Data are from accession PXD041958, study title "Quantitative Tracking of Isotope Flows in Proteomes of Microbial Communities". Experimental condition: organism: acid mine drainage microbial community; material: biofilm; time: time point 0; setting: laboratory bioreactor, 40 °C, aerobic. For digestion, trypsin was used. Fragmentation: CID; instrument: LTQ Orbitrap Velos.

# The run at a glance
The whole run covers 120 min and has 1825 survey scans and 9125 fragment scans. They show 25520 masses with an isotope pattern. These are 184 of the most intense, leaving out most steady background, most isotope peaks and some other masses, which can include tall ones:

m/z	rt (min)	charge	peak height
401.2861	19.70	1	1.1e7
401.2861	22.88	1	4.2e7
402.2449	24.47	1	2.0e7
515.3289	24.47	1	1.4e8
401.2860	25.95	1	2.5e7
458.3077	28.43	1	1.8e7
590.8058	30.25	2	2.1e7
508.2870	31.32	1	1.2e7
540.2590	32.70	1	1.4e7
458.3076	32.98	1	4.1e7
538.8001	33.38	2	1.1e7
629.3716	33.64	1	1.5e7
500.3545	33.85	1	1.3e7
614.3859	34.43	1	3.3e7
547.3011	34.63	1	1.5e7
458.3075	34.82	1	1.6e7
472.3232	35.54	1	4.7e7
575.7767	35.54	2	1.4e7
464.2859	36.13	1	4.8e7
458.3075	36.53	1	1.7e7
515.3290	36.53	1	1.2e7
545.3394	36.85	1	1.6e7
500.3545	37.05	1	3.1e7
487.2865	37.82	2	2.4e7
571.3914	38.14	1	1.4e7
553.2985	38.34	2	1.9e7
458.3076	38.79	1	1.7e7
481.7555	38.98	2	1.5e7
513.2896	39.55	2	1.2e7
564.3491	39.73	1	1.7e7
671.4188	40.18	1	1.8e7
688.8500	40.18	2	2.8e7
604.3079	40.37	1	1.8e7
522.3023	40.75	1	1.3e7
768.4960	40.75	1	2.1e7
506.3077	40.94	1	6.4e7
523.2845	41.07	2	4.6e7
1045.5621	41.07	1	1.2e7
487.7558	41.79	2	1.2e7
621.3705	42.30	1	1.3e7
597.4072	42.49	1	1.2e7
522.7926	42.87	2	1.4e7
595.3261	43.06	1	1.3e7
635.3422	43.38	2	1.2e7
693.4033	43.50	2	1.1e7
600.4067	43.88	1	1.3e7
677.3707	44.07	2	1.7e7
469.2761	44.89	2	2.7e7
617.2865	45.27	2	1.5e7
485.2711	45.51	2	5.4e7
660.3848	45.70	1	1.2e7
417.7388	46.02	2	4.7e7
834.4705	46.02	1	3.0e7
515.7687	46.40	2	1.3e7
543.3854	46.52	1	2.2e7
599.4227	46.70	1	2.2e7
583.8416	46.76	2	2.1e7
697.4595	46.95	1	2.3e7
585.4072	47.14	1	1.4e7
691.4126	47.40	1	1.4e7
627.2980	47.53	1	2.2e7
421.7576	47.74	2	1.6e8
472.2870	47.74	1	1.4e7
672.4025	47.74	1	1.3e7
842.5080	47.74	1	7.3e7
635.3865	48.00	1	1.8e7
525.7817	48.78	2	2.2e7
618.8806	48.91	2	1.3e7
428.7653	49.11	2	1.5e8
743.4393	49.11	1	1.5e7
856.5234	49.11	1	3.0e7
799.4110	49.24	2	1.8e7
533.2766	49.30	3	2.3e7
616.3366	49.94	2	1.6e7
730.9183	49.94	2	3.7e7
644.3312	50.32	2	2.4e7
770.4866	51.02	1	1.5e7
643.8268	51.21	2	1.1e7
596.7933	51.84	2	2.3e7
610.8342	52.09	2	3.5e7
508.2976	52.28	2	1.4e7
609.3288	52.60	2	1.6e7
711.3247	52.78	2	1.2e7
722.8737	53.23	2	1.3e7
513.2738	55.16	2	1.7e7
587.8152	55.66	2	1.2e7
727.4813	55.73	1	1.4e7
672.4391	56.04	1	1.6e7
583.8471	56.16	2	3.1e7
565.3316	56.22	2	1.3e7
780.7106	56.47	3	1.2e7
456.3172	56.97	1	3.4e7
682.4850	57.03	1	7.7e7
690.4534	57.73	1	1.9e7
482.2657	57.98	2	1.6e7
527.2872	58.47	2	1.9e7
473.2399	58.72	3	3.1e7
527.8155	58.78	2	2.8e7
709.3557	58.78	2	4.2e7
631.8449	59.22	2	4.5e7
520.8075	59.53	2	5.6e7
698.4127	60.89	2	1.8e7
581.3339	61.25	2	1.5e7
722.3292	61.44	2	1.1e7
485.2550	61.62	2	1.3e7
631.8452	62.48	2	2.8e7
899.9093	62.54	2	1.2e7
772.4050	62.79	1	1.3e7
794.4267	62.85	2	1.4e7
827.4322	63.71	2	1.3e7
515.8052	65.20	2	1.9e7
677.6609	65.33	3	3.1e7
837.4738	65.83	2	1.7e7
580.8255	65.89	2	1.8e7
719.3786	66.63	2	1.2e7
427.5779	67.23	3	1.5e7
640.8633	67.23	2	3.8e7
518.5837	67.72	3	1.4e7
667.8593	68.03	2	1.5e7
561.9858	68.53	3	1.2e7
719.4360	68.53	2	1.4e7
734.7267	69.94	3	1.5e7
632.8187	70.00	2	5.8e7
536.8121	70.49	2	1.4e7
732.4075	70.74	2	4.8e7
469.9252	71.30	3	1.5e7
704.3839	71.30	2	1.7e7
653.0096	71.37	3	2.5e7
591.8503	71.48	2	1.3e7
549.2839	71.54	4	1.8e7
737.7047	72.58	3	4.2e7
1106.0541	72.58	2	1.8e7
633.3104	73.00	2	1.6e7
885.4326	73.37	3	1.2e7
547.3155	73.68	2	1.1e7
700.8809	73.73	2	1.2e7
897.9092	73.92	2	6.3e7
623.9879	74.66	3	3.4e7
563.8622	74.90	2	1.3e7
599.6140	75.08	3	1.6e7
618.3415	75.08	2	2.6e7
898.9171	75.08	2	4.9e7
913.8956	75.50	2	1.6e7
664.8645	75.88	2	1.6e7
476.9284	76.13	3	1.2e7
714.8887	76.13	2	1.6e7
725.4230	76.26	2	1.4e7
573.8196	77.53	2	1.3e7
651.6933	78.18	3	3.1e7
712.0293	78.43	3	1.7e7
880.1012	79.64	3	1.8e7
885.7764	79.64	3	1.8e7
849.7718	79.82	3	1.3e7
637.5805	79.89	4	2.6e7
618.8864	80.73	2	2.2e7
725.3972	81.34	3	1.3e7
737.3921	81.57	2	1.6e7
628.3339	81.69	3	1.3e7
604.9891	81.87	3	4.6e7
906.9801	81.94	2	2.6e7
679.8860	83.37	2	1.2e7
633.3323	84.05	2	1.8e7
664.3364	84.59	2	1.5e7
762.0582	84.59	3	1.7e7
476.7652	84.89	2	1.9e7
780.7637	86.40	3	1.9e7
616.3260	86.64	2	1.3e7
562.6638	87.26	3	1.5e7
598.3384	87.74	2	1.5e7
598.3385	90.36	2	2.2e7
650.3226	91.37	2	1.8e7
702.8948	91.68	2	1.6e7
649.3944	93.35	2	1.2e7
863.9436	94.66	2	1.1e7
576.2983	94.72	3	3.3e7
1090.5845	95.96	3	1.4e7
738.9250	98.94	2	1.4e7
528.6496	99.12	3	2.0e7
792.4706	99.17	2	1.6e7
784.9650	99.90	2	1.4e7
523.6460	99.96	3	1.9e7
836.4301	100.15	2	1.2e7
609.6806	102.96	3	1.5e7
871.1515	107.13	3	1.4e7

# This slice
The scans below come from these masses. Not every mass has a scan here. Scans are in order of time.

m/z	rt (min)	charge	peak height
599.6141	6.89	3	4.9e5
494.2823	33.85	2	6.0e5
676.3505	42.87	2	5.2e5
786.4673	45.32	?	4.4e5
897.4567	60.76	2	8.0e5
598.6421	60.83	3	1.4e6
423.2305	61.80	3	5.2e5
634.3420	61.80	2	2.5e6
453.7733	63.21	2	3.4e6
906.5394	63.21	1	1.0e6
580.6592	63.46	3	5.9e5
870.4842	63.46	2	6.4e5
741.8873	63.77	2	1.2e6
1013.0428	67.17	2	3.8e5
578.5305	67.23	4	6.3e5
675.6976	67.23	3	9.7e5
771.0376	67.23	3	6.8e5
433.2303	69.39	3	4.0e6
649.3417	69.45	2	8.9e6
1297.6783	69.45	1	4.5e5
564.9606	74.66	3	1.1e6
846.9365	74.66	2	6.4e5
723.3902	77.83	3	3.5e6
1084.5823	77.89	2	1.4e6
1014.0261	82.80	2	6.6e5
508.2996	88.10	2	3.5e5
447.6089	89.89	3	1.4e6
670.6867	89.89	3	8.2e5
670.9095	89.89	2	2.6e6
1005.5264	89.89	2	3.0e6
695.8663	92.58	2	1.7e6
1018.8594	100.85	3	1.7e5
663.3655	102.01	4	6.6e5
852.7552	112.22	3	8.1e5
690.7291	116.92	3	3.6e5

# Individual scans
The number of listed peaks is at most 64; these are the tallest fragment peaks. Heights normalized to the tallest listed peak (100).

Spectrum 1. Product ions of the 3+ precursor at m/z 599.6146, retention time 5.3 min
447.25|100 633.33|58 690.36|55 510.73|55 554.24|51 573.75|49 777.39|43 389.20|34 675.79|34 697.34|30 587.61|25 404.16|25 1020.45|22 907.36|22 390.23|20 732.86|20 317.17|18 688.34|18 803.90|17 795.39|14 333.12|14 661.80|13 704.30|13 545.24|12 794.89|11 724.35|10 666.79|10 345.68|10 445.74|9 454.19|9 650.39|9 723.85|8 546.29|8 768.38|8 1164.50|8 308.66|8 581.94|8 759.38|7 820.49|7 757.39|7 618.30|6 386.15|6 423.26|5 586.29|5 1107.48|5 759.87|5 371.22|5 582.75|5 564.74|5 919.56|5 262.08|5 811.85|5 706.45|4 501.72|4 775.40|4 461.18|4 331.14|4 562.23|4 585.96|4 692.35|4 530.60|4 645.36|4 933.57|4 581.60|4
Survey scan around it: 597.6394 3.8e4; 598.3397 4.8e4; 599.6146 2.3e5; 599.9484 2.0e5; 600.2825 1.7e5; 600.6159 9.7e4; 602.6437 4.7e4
Peptide matches: not identified

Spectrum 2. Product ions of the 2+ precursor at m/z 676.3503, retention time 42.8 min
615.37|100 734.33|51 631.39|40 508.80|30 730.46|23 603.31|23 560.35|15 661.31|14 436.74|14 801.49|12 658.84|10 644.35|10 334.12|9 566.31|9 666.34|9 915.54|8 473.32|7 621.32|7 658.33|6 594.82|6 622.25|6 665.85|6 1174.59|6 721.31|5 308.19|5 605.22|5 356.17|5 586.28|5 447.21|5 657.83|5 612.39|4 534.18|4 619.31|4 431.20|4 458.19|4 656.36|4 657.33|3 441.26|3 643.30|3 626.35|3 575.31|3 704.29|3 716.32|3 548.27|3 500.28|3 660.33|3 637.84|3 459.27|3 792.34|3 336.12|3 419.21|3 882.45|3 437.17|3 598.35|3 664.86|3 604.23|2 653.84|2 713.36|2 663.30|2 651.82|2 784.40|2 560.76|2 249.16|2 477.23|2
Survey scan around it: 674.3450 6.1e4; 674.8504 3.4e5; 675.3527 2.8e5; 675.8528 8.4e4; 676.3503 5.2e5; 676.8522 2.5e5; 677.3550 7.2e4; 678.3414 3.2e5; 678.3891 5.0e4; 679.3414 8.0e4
Peptide matches: {"YGDTNAVASGLKR": "firm"}
Matched peaks: 473.32 is y(4), 560.35 is y(5), 631.39 is y(6), 730.46 is y(7), 801.49 is y(8), 915.54 is y(9), 508.80 is y(10)^2, 566.31 is y(11)^2, 594.82 is y(12)^2, 336.12 is b(3), 437.17 is b(4), 622.25 is b(6), 721.31 is b(7), 792.34 is b(8), 500.28 is y(10)-NH3^2, 534.18 is b(5)-NH3, 604.23 is b(6)-H2O, 605.22 is b(6)-NH3, 704.29 is b(7)-NH3

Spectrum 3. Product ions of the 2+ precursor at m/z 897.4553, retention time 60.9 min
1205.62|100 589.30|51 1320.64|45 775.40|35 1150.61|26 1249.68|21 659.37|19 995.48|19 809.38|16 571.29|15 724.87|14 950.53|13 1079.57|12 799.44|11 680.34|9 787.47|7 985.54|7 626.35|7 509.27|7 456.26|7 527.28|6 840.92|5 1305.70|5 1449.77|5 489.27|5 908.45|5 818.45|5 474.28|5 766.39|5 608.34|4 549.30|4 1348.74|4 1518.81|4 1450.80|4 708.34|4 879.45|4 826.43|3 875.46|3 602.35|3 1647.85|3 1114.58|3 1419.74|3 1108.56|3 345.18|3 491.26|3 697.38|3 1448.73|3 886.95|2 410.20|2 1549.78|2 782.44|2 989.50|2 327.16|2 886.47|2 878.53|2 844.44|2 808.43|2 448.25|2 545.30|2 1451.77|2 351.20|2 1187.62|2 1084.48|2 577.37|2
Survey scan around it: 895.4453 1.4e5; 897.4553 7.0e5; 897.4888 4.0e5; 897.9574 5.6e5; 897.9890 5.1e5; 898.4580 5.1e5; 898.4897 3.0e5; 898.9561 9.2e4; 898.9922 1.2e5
Peptide matches: {"IMTKN(deam)PISVEMTTTAR": "firm"}
Matched peaks: 448.25 is y(4), 549.30 is y(5), 680.34 is y(6), 809.38 is y(7), 908.45 is y(8), 995.48 is y(9), 1108.56 is y(10), 1205.62 is y(11), 1320.64 is y(12), 1448.73 is y(13), 724.87 is y(13)^2, 1549.78 is y(14), 775.40 is y(14)^2, 840.92 is y(15)^2, 474.28 is b(4), 589.30 is b(5), 799.44 is b(7), 886.47 is b(8), 985.54 is b(9), 1114.58 is b(10), 1187.62 is y(11)-H2O, 766.39 is y(14)-H2O^2, 456.26 is b(4)-H2O, 571.29 is b(5)-H2O, 327.16 is TKN(deam)-H2O internal, 345.18 is TKN(deam) internal

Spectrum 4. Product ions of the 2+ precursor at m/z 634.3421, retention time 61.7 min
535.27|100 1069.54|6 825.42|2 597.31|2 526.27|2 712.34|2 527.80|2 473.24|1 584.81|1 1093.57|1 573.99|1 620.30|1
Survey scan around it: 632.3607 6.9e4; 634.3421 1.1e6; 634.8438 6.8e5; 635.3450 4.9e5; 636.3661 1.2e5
Peptide matches: {"VVPFIDHAVN(deam)R": "good"}
Matched peaks: 597.31 is y(5), 712.34 is y(6), 825.42 is y(7), 1069.54 is y(9), 535.27 is y(9)^2, 584.81 is y(10)^2, 1093.57 is b(10), 526.27 is y(9)-H2O^2, 473.24 is PFID internal

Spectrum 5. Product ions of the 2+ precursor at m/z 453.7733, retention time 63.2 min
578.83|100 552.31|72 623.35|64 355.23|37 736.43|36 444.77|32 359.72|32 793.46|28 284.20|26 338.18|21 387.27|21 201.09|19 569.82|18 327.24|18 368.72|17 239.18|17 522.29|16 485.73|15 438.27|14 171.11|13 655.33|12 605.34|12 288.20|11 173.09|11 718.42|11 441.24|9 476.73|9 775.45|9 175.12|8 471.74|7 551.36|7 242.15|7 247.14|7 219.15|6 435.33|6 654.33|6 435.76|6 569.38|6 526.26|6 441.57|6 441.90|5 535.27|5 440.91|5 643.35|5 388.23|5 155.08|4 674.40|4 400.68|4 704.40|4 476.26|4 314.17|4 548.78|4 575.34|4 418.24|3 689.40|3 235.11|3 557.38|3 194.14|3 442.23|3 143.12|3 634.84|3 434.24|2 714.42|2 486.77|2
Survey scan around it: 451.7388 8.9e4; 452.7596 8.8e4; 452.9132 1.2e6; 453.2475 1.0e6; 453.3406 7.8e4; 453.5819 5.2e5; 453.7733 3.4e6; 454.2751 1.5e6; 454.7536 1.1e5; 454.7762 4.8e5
Peptide matches: {"IGLATIYR": "firm"}
Matched peaks: 175.12 is y(1), 338.18 is y(2), 552.31 is y(4), 623.35 is y(5), 736.43 is y(6), 368.72 is y(6)^2, 793.46 is y(7), 171.11 is b(2), 284.20 is b(3), 355.23 is b(4), 434.24 is y(3)-NH3, 605.34 is y(5)-H2O, 718.42 is y(6)-H2O, 359.72 is y(6)-H2O^2, 775.45 is y(7)-H2O, 388.23 is y(7)-H2O^2, 438.27 is b(5)-H2O, 551.36 is b(6)-H2O, 714.42 is b(7)-H2O, 143.12 is a(2), 327.24 is a(4), 444.77 is prec-H2O^2, 155.08 is AT-H2O internal, 173.09 is AT internal, 242.15 is GLA internal

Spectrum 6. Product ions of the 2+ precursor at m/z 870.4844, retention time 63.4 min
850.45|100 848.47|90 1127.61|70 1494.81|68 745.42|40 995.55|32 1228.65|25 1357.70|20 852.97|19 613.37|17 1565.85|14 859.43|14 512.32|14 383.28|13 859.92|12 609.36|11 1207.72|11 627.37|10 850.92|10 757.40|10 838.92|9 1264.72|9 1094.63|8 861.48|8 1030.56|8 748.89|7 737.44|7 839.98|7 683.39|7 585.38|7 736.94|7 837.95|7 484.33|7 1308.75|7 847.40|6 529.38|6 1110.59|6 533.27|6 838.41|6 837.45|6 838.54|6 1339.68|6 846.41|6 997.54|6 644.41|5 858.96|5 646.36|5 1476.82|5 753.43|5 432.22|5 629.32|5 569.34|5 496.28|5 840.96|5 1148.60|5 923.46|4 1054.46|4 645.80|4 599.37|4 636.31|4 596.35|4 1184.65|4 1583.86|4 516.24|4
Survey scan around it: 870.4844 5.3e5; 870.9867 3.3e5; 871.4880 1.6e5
Peptide matches: {"ILRETPGVEVLTGEAR": "firm"}
Matched peaks: 432.22 is y(4), 533.27 is y(5), 745.42 is y(7), 1030.56 is y(10), 1127.61 is y(11), 1228.65 is y(12), 1357.70 is y(13), 757.40 is y(14)^2, 383.28 is b(3), 512.32 is b(4), 613.37 is b(5), 995.55 is b(9), 1094.63 is b(10), 1207.72 is b(11), 1308.75 is b(12), 683.39 is b(13)^2, 1494.81 is b(14), 1565.85 is b(15), 516.24 is y(5)-NH3, 629.32 is y(6)-NH3, 1110.59 is y(11)-NH3, 1339.68 is y(13)-H2O, 748.89 is y(14)-NH3^2, 596.35 is b(5)-NH3, 1476.82 is b(14)-H2O, 484.33 is a(4), 861.48 is prec-H2O^2

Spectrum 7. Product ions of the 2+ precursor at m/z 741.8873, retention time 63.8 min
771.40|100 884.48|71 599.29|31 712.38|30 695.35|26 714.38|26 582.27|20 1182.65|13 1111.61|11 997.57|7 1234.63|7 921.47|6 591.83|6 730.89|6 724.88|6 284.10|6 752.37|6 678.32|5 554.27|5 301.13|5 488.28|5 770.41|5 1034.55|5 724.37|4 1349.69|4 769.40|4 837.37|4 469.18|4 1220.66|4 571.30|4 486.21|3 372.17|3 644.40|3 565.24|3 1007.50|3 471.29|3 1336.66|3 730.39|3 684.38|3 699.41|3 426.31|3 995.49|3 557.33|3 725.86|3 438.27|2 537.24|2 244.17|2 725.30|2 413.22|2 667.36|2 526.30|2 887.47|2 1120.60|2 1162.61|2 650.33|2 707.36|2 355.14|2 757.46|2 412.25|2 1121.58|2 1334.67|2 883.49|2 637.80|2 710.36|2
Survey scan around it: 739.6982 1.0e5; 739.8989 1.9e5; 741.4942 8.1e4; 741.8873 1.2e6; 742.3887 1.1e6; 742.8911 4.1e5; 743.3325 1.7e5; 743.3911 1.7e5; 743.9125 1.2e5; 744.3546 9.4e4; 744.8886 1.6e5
Peptide matches: {"WNANIIGPQ(deam)GGGAVK": "firm"}
Matched peaks: 488.28 is y(6), 714.38 is y(8), 771.40 is y(9), 884.48 is y(10), 997.57 is y(11), 1111.61 is y(12), 1182.65 is y(13), 591.83 is y(13)^2, 301.13 is b(2), 372.17 is b(3), 486.21 is b(4), 599.29 is b(5), 712.38 is b(6), 769.40 is b(7), 995.49 is b(9), 1336.66 is b(14), 284.10 is b(2)-NH3, 355.14 is b(3)-NH3, 469.18 is b(4)-NH3, 582.27 is b(5)-NH3, 695.35 is b(6)-NH3, 752.37 is b(7)-NH3, 571.30 is a(5), 684.38 is a(6), 412.25 is ANII internal, 413.22 is NANI internal

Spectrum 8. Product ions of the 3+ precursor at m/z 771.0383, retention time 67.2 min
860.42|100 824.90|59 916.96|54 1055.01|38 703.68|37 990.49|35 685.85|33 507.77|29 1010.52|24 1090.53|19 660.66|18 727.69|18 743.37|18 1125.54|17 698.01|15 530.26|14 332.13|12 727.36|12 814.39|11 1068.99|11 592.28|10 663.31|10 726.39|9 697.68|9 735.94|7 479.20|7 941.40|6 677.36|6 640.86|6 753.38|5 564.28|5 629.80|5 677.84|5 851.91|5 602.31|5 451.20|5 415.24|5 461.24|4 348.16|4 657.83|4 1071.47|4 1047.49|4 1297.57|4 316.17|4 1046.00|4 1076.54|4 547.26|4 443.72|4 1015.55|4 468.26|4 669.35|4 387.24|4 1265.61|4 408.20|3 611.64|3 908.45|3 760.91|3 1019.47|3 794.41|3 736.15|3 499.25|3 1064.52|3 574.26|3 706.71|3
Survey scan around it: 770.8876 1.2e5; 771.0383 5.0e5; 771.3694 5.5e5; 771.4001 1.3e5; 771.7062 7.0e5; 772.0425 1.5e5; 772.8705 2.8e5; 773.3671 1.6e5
Peptide matches: {"MAEFLAYDQIDKAPEERER": "firm"}
Matched peaks: 408.20 is y(6)^2, 443.72 is y(7)^2, 507.77 is y(8)^2, 685.85 is y(11)^2, 743.37 is y(12)^2, 824.90 is y(13)^2, 860.42 is y(14)^2, 916.96 is y(15)^2, 990.49 is y(16)^2, 660.66 is y(16)^3, 1055.01 is y(17)^2, 703.68 is y(17)^3, 1090.53 is y(18)^2, 727.36 is y(18)^3, 332.13 is b(3), 479.20 is b(4), 592.28 is b(5), 663.31 is b(6), 941.40 is b(8), 1297.57 is b(11), 1068.99 is b(18)^2, 499.25 is y(8)-NH3^2, 851.91 is y(14)-NH3^2, 908.45 is y(15)-NH3^2, 1046.00 is y(17)-H2O^2, 451.20 is a(4), 564.28 is a(5), 348.16 is AEF internal, 461.24 is AEFL internal, 727.69 is y(18)^3+i

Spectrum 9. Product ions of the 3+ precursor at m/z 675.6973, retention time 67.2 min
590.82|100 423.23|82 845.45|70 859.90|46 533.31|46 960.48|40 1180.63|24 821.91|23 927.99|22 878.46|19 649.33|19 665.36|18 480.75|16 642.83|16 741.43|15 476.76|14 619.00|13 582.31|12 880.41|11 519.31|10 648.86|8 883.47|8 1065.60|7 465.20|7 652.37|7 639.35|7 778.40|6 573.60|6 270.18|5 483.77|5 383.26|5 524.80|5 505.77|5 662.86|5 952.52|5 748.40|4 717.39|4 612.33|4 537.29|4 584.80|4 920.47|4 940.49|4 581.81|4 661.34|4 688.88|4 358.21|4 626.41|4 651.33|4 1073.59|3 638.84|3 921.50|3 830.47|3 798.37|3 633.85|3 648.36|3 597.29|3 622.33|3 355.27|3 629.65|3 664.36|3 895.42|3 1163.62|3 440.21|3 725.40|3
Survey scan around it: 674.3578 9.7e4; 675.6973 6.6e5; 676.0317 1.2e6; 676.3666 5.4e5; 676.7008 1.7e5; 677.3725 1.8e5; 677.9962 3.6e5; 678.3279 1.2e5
Peptide matches: {"VAVLSRDPNIDPVGSCVGVK": "firm"}
Matched peaks: 649.33 is y(7), 748.40 is y(8), 845.45 is y(9), 423.23 is y(9)^2, 960.48 is y(10), 480.75 is y(10)^2, 537.29 is y(11)^2, 642.83 is y(13)^2, 778.40 is y(15)^2, 821.91 is y(16)^2, 878.46 is y(17)^2, 927.99 is y(18)^2, 619.00 is y(18)^3, 270.18 is b(3), 383.26 is b(4), 741.43 is b(7), 952.52 is b(9), 476.76 is b(9)^2, 1065.60 is b(10), 533.31 is b(10)^2, 1180.63 is b(11), 590.82 is b(11)^2, 639.35 is b(12)^2, 688.88 is b(13)^2, 717.39 is b(14)^2, 581.81 is b(11)-H2O^2, 582.31 is b(11)-NH3^2, 355.27 is a(4), 440.21 is DPNI internal

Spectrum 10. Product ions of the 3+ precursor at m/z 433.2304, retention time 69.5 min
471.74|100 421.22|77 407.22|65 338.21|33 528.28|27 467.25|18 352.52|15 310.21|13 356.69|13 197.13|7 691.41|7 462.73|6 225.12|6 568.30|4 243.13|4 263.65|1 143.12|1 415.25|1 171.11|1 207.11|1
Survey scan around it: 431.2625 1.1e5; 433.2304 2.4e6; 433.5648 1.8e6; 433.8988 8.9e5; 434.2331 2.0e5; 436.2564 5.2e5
Peptide matches: {"ELIETWIHEK": "firm"}
Matched peaks: 207.11 is y(3)^2, 263.65 is y(4)^2, 356.69 is y(5)^2, 407.22 is y(6)^2, 471.74 is y(7)^2, 528.28 is y(8)^2, 352.52 is y(8)^3, 243.13 is b(2), 462.73 is y(7)-H2O^2, 225.12 is b(2)-H2O, 338.21 is b(3)-H2O, 467.25 is b(4)-H2O, 568.30 is b(5)-H2O

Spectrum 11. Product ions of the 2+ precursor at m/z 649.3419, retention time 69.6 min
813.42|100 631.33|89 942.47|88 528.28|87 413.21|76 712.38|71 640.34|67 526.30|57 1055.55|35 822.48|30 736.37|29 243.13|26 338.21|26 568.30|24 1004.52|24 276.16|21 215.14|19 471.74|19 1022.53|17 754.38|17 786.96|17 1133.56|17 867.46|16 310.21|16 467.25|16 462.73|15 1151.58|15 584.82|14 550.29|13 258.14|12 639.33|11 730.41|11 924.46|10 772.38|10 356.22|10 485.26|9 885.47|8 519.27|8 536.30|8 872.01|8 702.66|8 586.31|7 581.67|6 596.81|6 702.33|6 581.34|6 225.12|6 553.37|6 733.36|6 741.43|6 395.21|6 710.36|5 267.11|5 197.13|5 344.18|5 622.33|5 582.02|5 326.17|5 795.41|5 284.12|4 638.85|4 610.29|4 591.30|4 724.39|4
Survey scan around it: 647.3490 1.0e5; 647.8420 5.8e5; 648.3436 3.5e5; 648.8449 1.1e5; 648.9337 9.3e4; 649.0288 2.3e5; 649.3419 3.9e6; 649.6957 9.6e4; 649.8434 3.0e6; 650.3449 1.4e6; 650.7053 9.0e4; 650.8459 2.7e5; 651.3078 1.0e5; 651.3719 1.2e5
The same neutral mass as scan 10, at another charge and at about the same time. The peaks in common include that scan's b(2), y(7)^2 and y(8)^2.
Peptide matches: {"ELIETWIHEK": "firm"}
Matched peaks: 276.16 is y(2), 413.21 is y(3), 526.30 is y(4), 712.38 is y(5), 813.42 is y(6), 942.47 is y(7), 471.74 is y(7)^2, 1055.55 is y(8), 528.28 is y(8)^2, 584.82 is y(9)^2, 243.13 is b(2), 356.22 is b(3), 485.26 is b(4), 586.31 is b(5), 772.38 is b(6), 885.47 is b(7), 1022.53 is b(8), 1151.58 is b(9), 258.14 is y(2)-H2O, 395.21 is y(3)-H2O, 795.41 is y(6)-H2O, 924.46 is y(7)-H2O, 462.73 is y(7)-H2O^2, 519.27 is y(8)-H2O^2, 225.12 is b(2)-H2O, 338.21 is b(3)-H2O, 467.25 is b(4)-H2O, 568.30 is b(5)-H2O, 754.38 is b(6)-H2O, 867.46 is b(7)-H2O, 1004.52 is b(8)-H2O, 1133.56 is b(9)-H2O, 215.14 is a(2), 640.34 is prec-H2O^2, 267.11 is HE internal, 326.17 is IET-H2O internal, 344.18 is IET internal

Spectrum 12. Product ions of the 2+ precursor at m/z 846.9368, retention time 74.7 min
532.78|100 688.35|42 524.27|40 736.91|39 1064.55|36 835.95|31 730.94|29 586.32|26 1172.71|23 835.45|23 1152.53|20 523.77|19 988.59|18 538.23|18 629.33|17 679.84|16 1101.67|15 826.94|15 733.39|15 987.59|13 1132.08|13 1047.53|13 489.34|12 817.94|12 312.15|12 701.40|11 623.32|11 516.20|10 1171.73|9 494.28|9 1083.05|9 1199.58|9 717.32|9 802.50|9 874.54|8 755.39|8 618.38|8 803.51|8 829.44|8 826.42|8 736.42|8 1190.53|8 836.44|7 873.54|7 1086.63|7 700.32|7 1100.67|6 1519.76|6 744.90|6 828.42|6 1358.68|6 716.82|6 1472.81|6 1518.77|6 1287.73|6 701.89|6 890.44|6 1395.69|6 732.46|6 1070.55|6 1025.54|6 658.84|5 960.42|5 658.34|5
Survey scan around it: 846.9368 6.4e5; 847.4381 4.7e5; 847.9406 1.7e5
Peptide matches: {"FGIPVDQALEEYRR": "firm"}
Matched peaks: 494.28 is y(3), 623.32 is y(4), 1064.55 is y(8), 532.78 is y(8)^2, 688.35 is y(11)^2, 744.90 is y(12)^2, 629.33 is b(6), 828.42 is b(8), 1070.55 is b(10), 1199.58 is b(11), 1518.77 is b(13), 1047.53 is y(8)-NH3, 523.77 is y(8)-H2O^2, 524.27 is y(8)-NH3^2, 1358.68 is y(11)-NH3, 679.84 is y(11)-NH3^2, 312.15 is PVD internal, 1519.76 is b(13)+i

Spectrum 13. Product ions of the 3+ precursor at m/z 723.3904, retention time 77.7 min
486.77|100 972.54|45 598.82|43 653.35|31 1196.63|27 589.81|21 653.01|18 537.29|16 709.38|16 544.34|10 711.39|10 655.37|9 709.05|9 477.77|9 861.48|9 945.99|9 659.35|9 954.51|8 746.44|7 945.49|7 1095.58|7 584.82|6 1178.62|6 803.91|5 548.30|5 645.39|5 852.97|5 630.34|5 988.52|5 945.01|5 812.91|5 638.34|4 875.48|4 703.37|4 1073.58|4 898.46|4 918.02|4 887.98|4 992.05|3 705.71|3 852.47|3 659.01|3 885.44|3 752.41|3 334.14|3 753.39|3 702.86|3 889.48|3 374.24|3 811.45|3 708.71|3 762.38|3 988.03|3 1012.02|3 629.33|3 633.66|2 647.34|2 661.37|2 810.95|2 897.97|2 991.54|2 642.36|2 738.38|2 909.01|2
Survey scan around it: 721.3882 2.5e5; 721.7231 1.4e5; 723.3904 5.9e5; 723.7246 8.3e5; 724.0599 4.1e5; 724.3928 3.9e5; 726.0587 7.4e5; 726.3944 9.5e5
Peptide matches: {"ADFITVHTPLTPETTGLINK": "firm"}
Matched peaks: 374.24 is y(3), 544.34 is y(5), 645.39 is y(6), 746.44 is y(7), 875.48 is y(8), 972.54 is y(9), 486.77 is y(9)^2, 1073.58 is y(10), 537.29 is y(10)^2, 642.36 is y(12)^2, 810.95 is y(15)^2, 861.48 is y(16)^2, 918.02 is y(17)^2, 991.54 is y(18)^2, 661.37 is y(18)^3, 334.14 is b(3), 647.34 is b(6), 885.44 is b(8), 1095.58 is b(10), 548.30 is b(10)^2, 1196.63 is b(11), 598.82 is b(11)^2, 812.91 is b(15)^2, 897.97 is b(17)^2, 954.51 is b(18)^2, 477.77 is y(9)-H2O^2, 752.41 is y(14)-H2O^2, 852.47 is y(16)-H2O^2, 909.01 is y(17)-H2O^2, 629.33 is b(6)-H2O, 1178.62 is b(11)-H2O, 589.81 is b(11)-H2O^2, 638.34 is b(12)-H2O^2, 702.86 is b(13)-H2O^2, 753.39 is b(14)-H2O^2, 803.91 is b(15)-H2O^2, 703.37 is b(13)-H2O^2+i, 811.45 is y(15)^2+i, 852.97 is y(16)-H2O^2+i, 898.46 is b(17)^2+i, 992.05 is y(18)^2+i

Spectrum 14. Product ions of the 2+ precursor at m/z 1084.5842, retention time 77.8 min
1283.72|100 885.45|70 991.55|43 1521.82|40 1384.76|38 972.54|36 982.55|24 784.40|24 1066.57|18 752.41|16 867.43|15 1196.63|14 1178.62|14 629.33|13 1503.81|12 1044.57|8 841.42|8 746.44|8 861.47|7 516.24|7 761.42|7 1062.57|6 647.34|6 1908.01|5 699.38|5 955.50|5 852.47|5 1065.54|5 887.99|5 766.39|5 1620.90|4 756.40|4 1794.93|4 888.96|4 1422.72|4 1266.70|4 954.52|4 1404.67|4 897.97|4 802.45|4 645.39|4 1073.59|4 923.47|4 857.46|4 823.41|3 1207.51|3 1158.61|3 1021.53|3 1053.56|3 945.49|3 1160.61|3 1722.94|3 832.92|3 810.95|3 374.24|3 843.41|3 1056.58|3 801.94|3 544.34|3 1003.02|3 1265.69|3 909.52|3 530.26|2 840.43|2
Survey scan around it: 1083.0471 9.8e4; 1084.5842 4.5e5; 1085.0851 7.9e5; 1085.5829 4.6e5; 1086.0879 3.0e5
Same neutral mass as scan 13, in a different charge state and at about the same time. Recurring here: scan 13's y(5), y(6), y(7), y(9), y(10), y(15)^2, y(16)^2 and y(18)^2.
Peptide matches: {"ADFITVHTPLTPETTGLINK": "firm"}
Matched peaks: 374.24 is y(3), 544.34 is y(5), 645.39 is y(6), 746.44 is y(7), 972.54 is y(9), 1073.59 is y(10), 1283.72 is y(12), 1384.76 is y(13), 1521.82 is y(14), 761.42 is y(14)^2, 1620.90 is y(15), 810.95 is y(15)^2, 861.47 is y(16)^2, 991.55 is y(18)^2, 647.34 is b(6), 784.40 is b(7), 885.45 is b(8), 1196.63 is b(11), 1422.72 is b(13), 841.42 is b(16)^2, 1794.93 is b(17), 897.97 is b(17)^2, 1908.01 is b(18), 954.52 is b(18)^2, 955.50 is y(9)-NH3, 1266.70 is y(12)-NH3, 1503.81 is y(14)-H2O, 752.41 is y(14)-H2O^2, 801.94 is y(15)-H2O^2, 852.47 is y(16)-H2O^2, 982.55 is y(18)-H2O^2, 530.26 is b(5)-H2O, 629.33 is b(6)-H2O, 766.39 is b(7)-H2O, 867.43 is b(8)-H2O, 1178.62 is b(11)-H2O, 888.96 is b(17)-H2O^2, 945.49 is b(18)-H2O^2, 1003.02 is b(19)-NH3^2, 756.40 is a(7), 857.46 is a(8), 802.45 is y(15)-H2O^2+i

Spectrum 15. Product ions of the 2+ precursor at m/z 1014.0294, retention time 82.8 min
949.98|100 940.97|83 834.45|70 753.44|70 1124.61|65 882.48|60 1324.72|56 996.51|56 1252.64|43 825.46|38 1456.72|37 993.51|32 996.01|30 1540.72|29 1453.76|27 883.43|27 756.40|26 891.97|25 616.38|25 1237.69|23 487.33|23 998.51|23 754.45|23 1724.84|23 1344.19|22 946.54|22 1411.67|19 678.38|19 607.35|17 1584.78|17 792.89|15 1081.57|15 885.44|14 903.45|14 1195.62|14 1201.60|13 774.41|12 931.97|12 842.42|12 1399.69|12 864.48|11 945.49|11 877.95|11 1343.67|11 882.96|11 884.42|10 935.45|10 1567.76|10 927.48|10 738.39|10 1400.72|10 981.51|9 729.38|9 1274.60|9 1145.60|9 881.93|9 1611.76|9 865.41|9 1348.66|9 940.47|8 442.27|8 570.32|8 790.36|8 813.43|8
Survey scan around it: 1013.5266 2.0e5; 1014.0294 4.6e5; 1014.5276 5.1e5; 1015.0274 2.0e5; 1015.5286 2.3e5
Peptide matches: {"ATVAVQGFGNAGQFAM(ox)TLVK at M+1": "firm"}
Matched peaks: 607.35 is y(5), 678.38 is y(6), 825.46 is y(7), 1081.57 is y(10), 1195.62 is y(11), 1252.64 is y(12), 1399.69 is y(13), 1456.72 is y(14), 1584.78 is y(15), 792.89 is y(15)^2, 842.42 is y(16)^2, 877.95 is y(17)^2, 927.48 is y(18)^2, 442.27 is b(5), 570.32 is b(6), 774.41 is b(8), 945.49 is b(10), 1201.60 is b(13), 1348.66 is b(14), 993.51 is y(9)-NH3, 1567.76 is y(15)-NH3, 756.40 is b(8)-H2O, 813.43 is b(9)-H2O, 998.51 is b(11)-H2O

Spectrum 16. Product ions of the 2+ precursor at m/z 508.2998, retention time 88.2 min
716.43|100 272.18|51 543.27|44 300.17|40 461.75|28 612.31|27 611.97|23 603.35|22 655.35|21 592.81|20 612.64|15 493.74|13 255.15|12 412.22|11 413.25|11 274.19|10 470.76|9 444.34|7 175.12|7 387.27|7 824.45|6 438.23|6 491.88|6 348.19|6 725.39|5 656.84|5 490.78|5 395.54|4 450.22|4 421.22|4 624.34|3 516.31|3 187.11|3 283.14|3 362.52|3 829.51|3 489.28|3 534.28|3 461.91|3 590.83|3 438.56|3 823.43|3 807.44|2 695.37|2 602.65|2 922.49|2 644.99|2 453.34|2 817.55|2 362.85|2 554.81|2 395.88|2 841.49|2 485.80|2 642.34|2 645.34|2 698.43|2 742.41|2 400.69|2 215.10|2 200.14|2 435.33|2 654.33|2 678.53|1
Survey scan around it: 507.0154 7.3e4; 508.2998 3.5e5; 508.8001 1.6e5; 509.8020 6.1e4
Peptide matches: {"WILSELVR": "firm"}
Matched peaks: 175.12 is y(1), 274.19 is y(2), 387.27 is y(3), 516.31 is y(4), 603.35 is y(5), 716.43 is y(6), 829.51 is y(7), 300.17 is b(2), 413.25 is b(3), 742.41 is b(6), 841.49 is b(7), 272.18 is a(2)

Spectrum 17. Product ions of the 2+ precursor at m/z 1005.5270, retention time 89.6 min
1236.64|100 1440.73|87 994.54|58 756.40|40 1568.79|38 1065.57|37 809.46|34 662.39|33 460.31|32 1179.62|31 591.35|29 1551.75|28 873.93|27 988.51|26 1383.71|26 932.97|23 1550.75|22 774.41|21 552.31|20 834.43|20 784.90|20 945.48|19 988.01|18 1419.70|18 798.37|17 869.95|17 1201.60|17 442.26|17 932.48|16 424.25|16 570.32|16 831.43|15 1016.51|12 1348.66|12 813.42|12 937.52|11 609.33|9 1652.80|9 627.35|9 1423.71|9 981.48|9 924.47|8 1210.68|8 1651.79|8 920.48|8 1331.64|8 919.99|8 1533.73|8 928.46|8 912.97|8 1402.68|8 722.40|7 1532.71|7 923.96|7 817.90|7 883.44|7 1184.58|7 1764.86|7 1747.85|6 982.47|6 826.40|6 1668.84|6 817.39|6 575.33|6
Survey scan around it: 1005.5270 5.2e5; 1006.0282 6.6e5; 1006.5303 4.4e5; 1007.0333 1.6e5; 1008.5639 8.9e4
Peptide matches: {"ATVAVQGFGNAGQFAMTLVK": "firm"}
Matched peaks: 460.31 is y(4), 591.35 is y(5), 662.39 is y(6), 809.46 is y(7), 937.52 is y(8), 994.54 is y(9), 1065.57 is y(10), 1179.62 is y(11), 1236.64 is y(12), 1383.71 is y(13), 1440.73 is y(14), 1568.79 is y(15), 784.90 is y(15)^2, 834.43 is y(16)^2, 869.95 is y(17)^2, 442.26 is b(5), 570.32 is b(6), 627.35 is b(7), 774.41 is b(8), 831.43 is b(9), 945.48 is b(10), 1016.51 is b(11), 1201.60 is b(13), 1348.66 is b(14), 1419.70 is b(15), 1550.75 is b(16), 1651.79 is b(17), 1764.86 is b(18), 1423.71 is y(14)-NH3, 1551.75 is y(15)-NH3, 424.25 is b(5)-H2O, 552.31 is b(6)-H2O, 609.33 is b(7)-H2O, 756.40 is b(8)-H2O, 813.42 is b(9)-H2O, 928.46 is b(10)-NH3, 1331.64 is b(14)-NH3, 1402.68 is b(15)-NH3, 1747.85 is b(18)-NH3, 1652.80 is b(17)+i

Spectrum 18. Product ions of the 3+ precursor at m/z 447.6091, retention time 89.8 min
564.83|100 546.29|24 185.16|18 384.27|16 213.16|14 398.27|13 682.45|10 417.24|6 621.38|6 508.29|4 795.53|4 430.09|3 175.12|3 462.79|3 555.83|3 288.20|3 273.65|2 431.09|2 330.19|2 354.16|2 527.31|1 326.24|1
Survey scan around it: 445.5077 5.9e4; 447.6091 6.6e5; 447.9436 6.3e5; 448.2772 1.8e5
Peptide matches: {"VILKDLIEELR": "firm"}
Matched peaks: 175.12 is y(1), 288.20 is y(2), 417.24 is y(3), 546.29 is y(4), 273.65 is y(4)^2, 330.19 is y(5)^2, 508.29 is y(8)^2, 564.83 is y(9)^2, 621.38 is y(10)^2, 213.16 is b(2), 326.24 is b(3), 682.45 is b(6), 795.53 is b(7), 398.27 is b(7)^2, 462.79 is b(8)^2, 527.31 is b(9)^2, 555.83 is y(9)-H2O^2, 185.16 is a(2)

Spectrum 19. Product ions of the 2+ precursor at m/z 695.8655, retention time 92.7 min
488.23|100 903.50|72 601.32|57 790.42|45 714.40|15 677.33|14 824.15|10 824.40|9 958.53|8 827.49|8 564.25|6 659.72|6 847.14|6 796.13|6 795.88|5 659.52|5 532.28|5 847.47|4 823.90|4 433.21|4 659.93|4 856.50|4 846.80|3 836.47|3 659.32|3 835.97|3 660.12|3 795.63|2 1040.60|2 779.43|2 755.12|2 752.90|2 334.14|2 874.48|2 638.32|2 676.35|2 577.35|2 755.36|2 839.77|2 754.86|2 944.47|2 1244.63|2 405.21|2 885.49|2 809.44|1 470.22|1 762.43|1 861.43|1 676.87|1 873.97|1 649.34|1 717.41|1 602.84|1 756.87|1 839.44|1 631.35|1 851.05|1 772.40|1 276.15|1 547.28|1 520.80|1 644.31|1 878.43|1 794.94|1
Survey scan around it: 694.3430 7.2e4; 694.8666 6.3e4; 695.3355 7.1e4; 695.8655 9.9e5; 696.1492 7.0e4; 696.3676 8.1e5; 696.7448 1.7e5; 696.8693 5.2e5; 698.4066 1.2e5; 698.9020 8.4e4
Peptide matches: {"ADFVMILLPDEK": "firm"}
Matched peaks: 276.15 is y(2), 488.23 is y(4), 601.32 is y(5), 714.40 is y(6), 827.49 is y(7), 958.53 is y(8), 602.84 is y(10)^2, 334.14 is b(3), 433.21 is b(4), 564.25 is b(5), 677.33 is b(6), 790.42 is b(7), 903.50 is b(8), 1244.63 is b(11), 470.22 is y(4)-H2O, 659.32 is b(6)-H2O, 885.49 is b(8)-H2O, 405.21 is a(4), 649.34 is a(6), 762.43 is a(7)

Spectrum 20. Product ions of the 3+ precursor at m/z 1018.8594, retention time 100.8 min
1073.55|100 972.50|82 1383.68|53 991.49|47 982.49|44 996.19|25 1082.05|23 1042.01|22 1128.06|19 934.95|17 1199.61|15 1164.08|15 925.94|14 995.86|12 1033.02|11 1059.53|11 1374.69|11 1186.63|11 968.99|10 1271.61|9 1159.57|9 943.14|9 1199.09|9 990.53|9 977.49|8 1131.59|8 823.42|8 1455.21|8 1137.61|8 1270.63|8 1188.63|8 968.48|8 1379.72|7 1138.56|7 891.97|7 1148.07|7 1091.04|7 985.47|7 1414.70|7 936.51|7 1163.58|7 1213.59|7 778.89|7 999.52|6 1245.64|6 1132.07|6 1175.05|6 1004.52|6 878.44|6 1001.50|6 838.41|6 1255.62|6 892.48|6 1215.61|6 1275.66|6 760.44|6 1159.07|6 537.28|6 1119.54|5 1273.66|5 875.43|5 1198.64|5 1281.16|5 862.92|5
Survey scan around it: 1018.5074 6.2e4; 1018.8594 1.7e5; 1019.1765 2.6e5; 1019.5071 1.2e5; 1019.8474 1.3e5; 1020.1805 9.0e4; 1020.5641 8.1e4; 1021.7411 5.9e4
Peptide matches: none found

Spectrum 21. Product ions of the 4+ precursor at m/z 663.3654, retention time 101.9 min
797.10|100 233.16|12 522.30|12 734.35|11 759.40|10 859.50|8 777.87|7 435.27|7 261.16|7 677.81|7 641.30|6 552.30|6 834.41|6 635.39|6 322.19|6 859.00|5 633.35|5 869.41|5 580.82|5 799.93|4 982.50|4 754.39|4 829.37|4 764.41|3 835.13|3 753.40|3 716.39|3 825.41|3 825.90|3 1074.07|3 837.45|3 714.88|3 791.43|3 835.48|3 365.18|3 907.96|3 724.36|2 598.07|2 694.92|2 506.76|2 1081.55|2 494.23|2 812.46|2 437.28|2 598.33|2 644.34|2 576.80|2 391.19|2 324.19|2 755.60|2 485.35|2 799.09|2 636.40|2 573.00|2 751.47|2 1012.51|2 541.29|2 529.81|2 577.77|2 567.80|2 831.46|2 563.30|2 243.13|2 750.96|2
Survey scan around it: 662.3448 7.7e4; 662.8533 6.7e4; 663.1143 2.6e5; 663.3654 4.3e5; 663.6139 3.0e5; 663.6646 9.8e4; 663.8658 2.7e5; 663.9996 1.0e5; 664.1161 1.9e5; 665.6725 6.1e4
Peptide matches: {"FIIEDESVSEILNGVKDIYPLKK at M+1": "speculative"}
Matched peaks: 485.35 is y(4), 750.96 is y(13)^2, 859.00 is y(15)^2, 573.00 is y(15)^3, 1074.07 is y(19)^2, 716.39 is y(19)^3, 759.40 is y(20)^3, 797.10 is y(21)^3, 598.07 is y(21)^4, 261.16 is b(2), 859.50 is y(7)-NH3, 233.16 is a(2), 243.13 is IE internal, 598.33 is y(21)^4+i, 751.47 is y(13)^2+i

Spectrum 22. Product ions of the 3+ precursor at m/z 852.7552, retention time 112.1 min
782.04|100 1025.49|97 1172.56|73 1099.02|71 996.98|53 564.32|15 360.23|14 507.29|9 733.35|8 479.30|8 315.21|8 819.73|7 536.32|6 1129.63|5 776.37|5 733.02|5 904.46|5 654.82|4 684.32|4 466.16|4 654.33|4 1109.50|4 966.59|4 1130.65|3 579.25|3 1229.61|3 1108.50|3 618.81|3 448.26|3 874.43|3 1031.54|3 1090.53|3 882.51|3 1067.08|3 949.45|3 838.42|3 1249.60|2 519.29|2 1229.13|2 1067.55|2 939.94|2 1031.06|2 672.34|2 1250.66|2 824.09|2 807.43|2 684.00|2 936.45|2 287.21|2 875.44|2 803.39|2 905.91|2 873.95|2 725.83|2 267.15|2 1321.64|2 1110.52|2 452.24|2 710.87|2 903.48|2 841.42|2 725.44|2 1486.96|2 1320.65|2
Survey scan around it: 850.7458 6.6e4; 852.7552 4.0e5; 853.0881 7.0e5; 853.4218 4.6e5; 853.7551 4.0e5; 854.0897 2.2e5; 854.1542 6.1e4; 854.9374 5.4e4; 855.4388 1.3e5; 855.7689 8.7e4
Peptide matches: {"VLFFGPSQEMIAKGDEMIDGMLK": "firm"}
Matched peaks: 448.26 is y(4), 936.45 is y(8), 1108.50 is y(10), 618.81 is y(11)^2, 654.33 is y(12)^2, 710.87 is y(13)^2, 776.37 is y(14)^2, 996.98 is y(18)^2, 1025.49 is y(19)^2, 1099.02 is y(20)^2, 733.02 is y(20)^3, 1172.56 is y(21)^2, 782.04 is y(21)^3, 819.73 is y(22)^3, 360.23 is b(3), 507.29 is b(4), 564.32 is b(5), 1320.65 is b(12), 875.44 is b(16)^2, 939.94 is y(17)-NH3^2, 479.30 is a(4), 536.32 is a(5), 1109.50 is y(10)+i, 1321.64 is b(12)+i

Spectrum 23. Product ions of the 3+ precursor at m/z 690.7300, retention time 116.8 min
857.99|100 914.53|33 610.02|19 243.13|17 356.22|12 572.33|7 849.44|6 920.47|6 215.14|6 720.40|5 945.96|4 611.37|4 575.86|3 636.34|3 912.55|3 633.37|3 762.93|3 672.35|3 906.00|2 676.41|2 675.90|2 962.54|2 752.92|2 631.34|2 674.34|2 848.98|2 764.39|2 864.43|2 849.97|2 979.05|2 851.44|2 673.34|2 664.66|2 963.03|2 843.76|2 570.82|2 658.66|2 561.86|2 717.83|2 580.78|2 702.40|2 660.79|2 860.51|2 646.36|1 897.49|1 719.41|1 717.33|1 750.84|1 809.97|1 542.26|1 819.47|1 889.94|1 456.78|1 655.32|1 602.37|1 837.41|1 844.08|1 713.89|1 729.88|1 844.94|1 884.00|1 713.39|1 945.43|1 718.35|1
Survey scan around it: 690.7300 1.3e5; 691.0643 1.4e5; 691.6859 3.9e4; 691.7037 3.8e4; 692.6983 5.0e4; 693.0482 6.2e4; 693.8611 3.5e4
Peptide matches: {"LEIPITLKELAESMEILK": "firm"}
Matched peaks: 633.37 is y(5), 720.40 is y(6), 849.44 is y(7), 920.47 is y(8), 752.92 is y(13)^2, 857.99 is y(15)^2, 572.33 is y(15)^3, 914.53 is y(16)^2, 610.02 is y(16)^3, 979.05 is y(17)^2, 243.13 is b(2), 356.22 is b(3), 575.86 is b(10)^2, 611.37 is b(11)^2, 675.90 is b(12)^2, 719.41 is b(13)^2, 906.00 is b(16)^2, 962.54 is b(17)^2, 848.98 is y(15)-H2O^2, 602.37 is b(11)-H2O^2, 897.49 is b(16)-NH3^2, 215.14 is a(2), 676.41 is b(12)^2+i

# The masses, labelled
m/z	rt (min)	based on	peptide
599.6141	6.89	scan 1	unknown
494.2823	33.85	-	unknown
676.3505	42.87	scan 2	YGDTNAVASGLKR
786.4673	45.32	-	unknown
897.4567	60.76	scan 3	IMTKN(deam)PISVEMTTTAR
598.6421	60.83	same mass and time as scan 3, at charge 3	IMTKN(deam)PISVEMTTTAR
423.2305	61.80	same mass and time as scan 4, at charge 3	VVPFIDHAVN(deam)R
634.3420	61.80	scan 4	VVPFIDHAVN(deam)R
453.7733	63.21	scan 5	IGLATIYR
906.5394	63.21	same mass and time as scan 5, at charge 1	IGLATIYR
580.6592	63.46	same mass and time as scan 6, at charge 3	ILRETPGVEVLTGEAR
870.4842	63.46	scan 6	ILRETPGVEVLTGEAR
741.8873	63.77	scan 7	WNANIIGPQ(deam)GGGAVK
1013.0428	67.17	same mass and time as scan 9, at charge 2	VAVLSRDPNIDPVGSCVGVK
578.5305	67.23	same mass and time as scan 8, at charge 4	MAEFLAYDQIDKAPEERER
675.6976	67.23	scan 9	VAVLSRDPNIDPVGSCVGVK
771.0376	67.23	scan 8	MAEFLAYDQIDKAPEERER
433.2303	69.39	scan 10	ELIETWIHEK
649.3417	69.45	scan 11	ELIETWIHEK
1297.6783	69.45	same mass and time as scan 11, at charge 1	ELIETWIHEK
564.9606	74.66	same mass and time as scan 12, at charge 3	FGIPVDQALEEYRR
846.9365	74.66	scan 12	FGIPVDQALEEYRR
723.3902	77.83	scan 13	ADFITVHTPLTPETTGLINK
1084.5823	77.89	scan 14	ADFITVHTPLTPETTGLINK
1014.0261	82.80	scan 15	ATVAVQGFGNAGQFAM(ox)TLVK at M+1
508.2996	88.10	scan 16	WILSELVR
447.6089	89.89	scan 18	VILKDLIEELR
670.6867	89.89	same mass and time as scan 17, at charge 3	ATVAVQGFGNAGQFAMTLVK
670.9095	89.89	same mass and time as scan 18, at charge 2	VILKDLIEELR
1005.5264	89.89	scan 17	ATVAVQGFGNAGQFAMTLVK
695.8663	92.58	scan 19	ADFVMILLPDEK
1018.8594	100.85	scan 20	unknown
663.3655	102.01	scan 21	FIIEDESVSEILNGVKDIYPLKK at M+1 (only a guess)
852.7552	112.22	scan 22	VLFFGPSQEMIAKGDEMIDGMLK
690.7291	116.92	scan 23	LEIPITLKELAESMEILK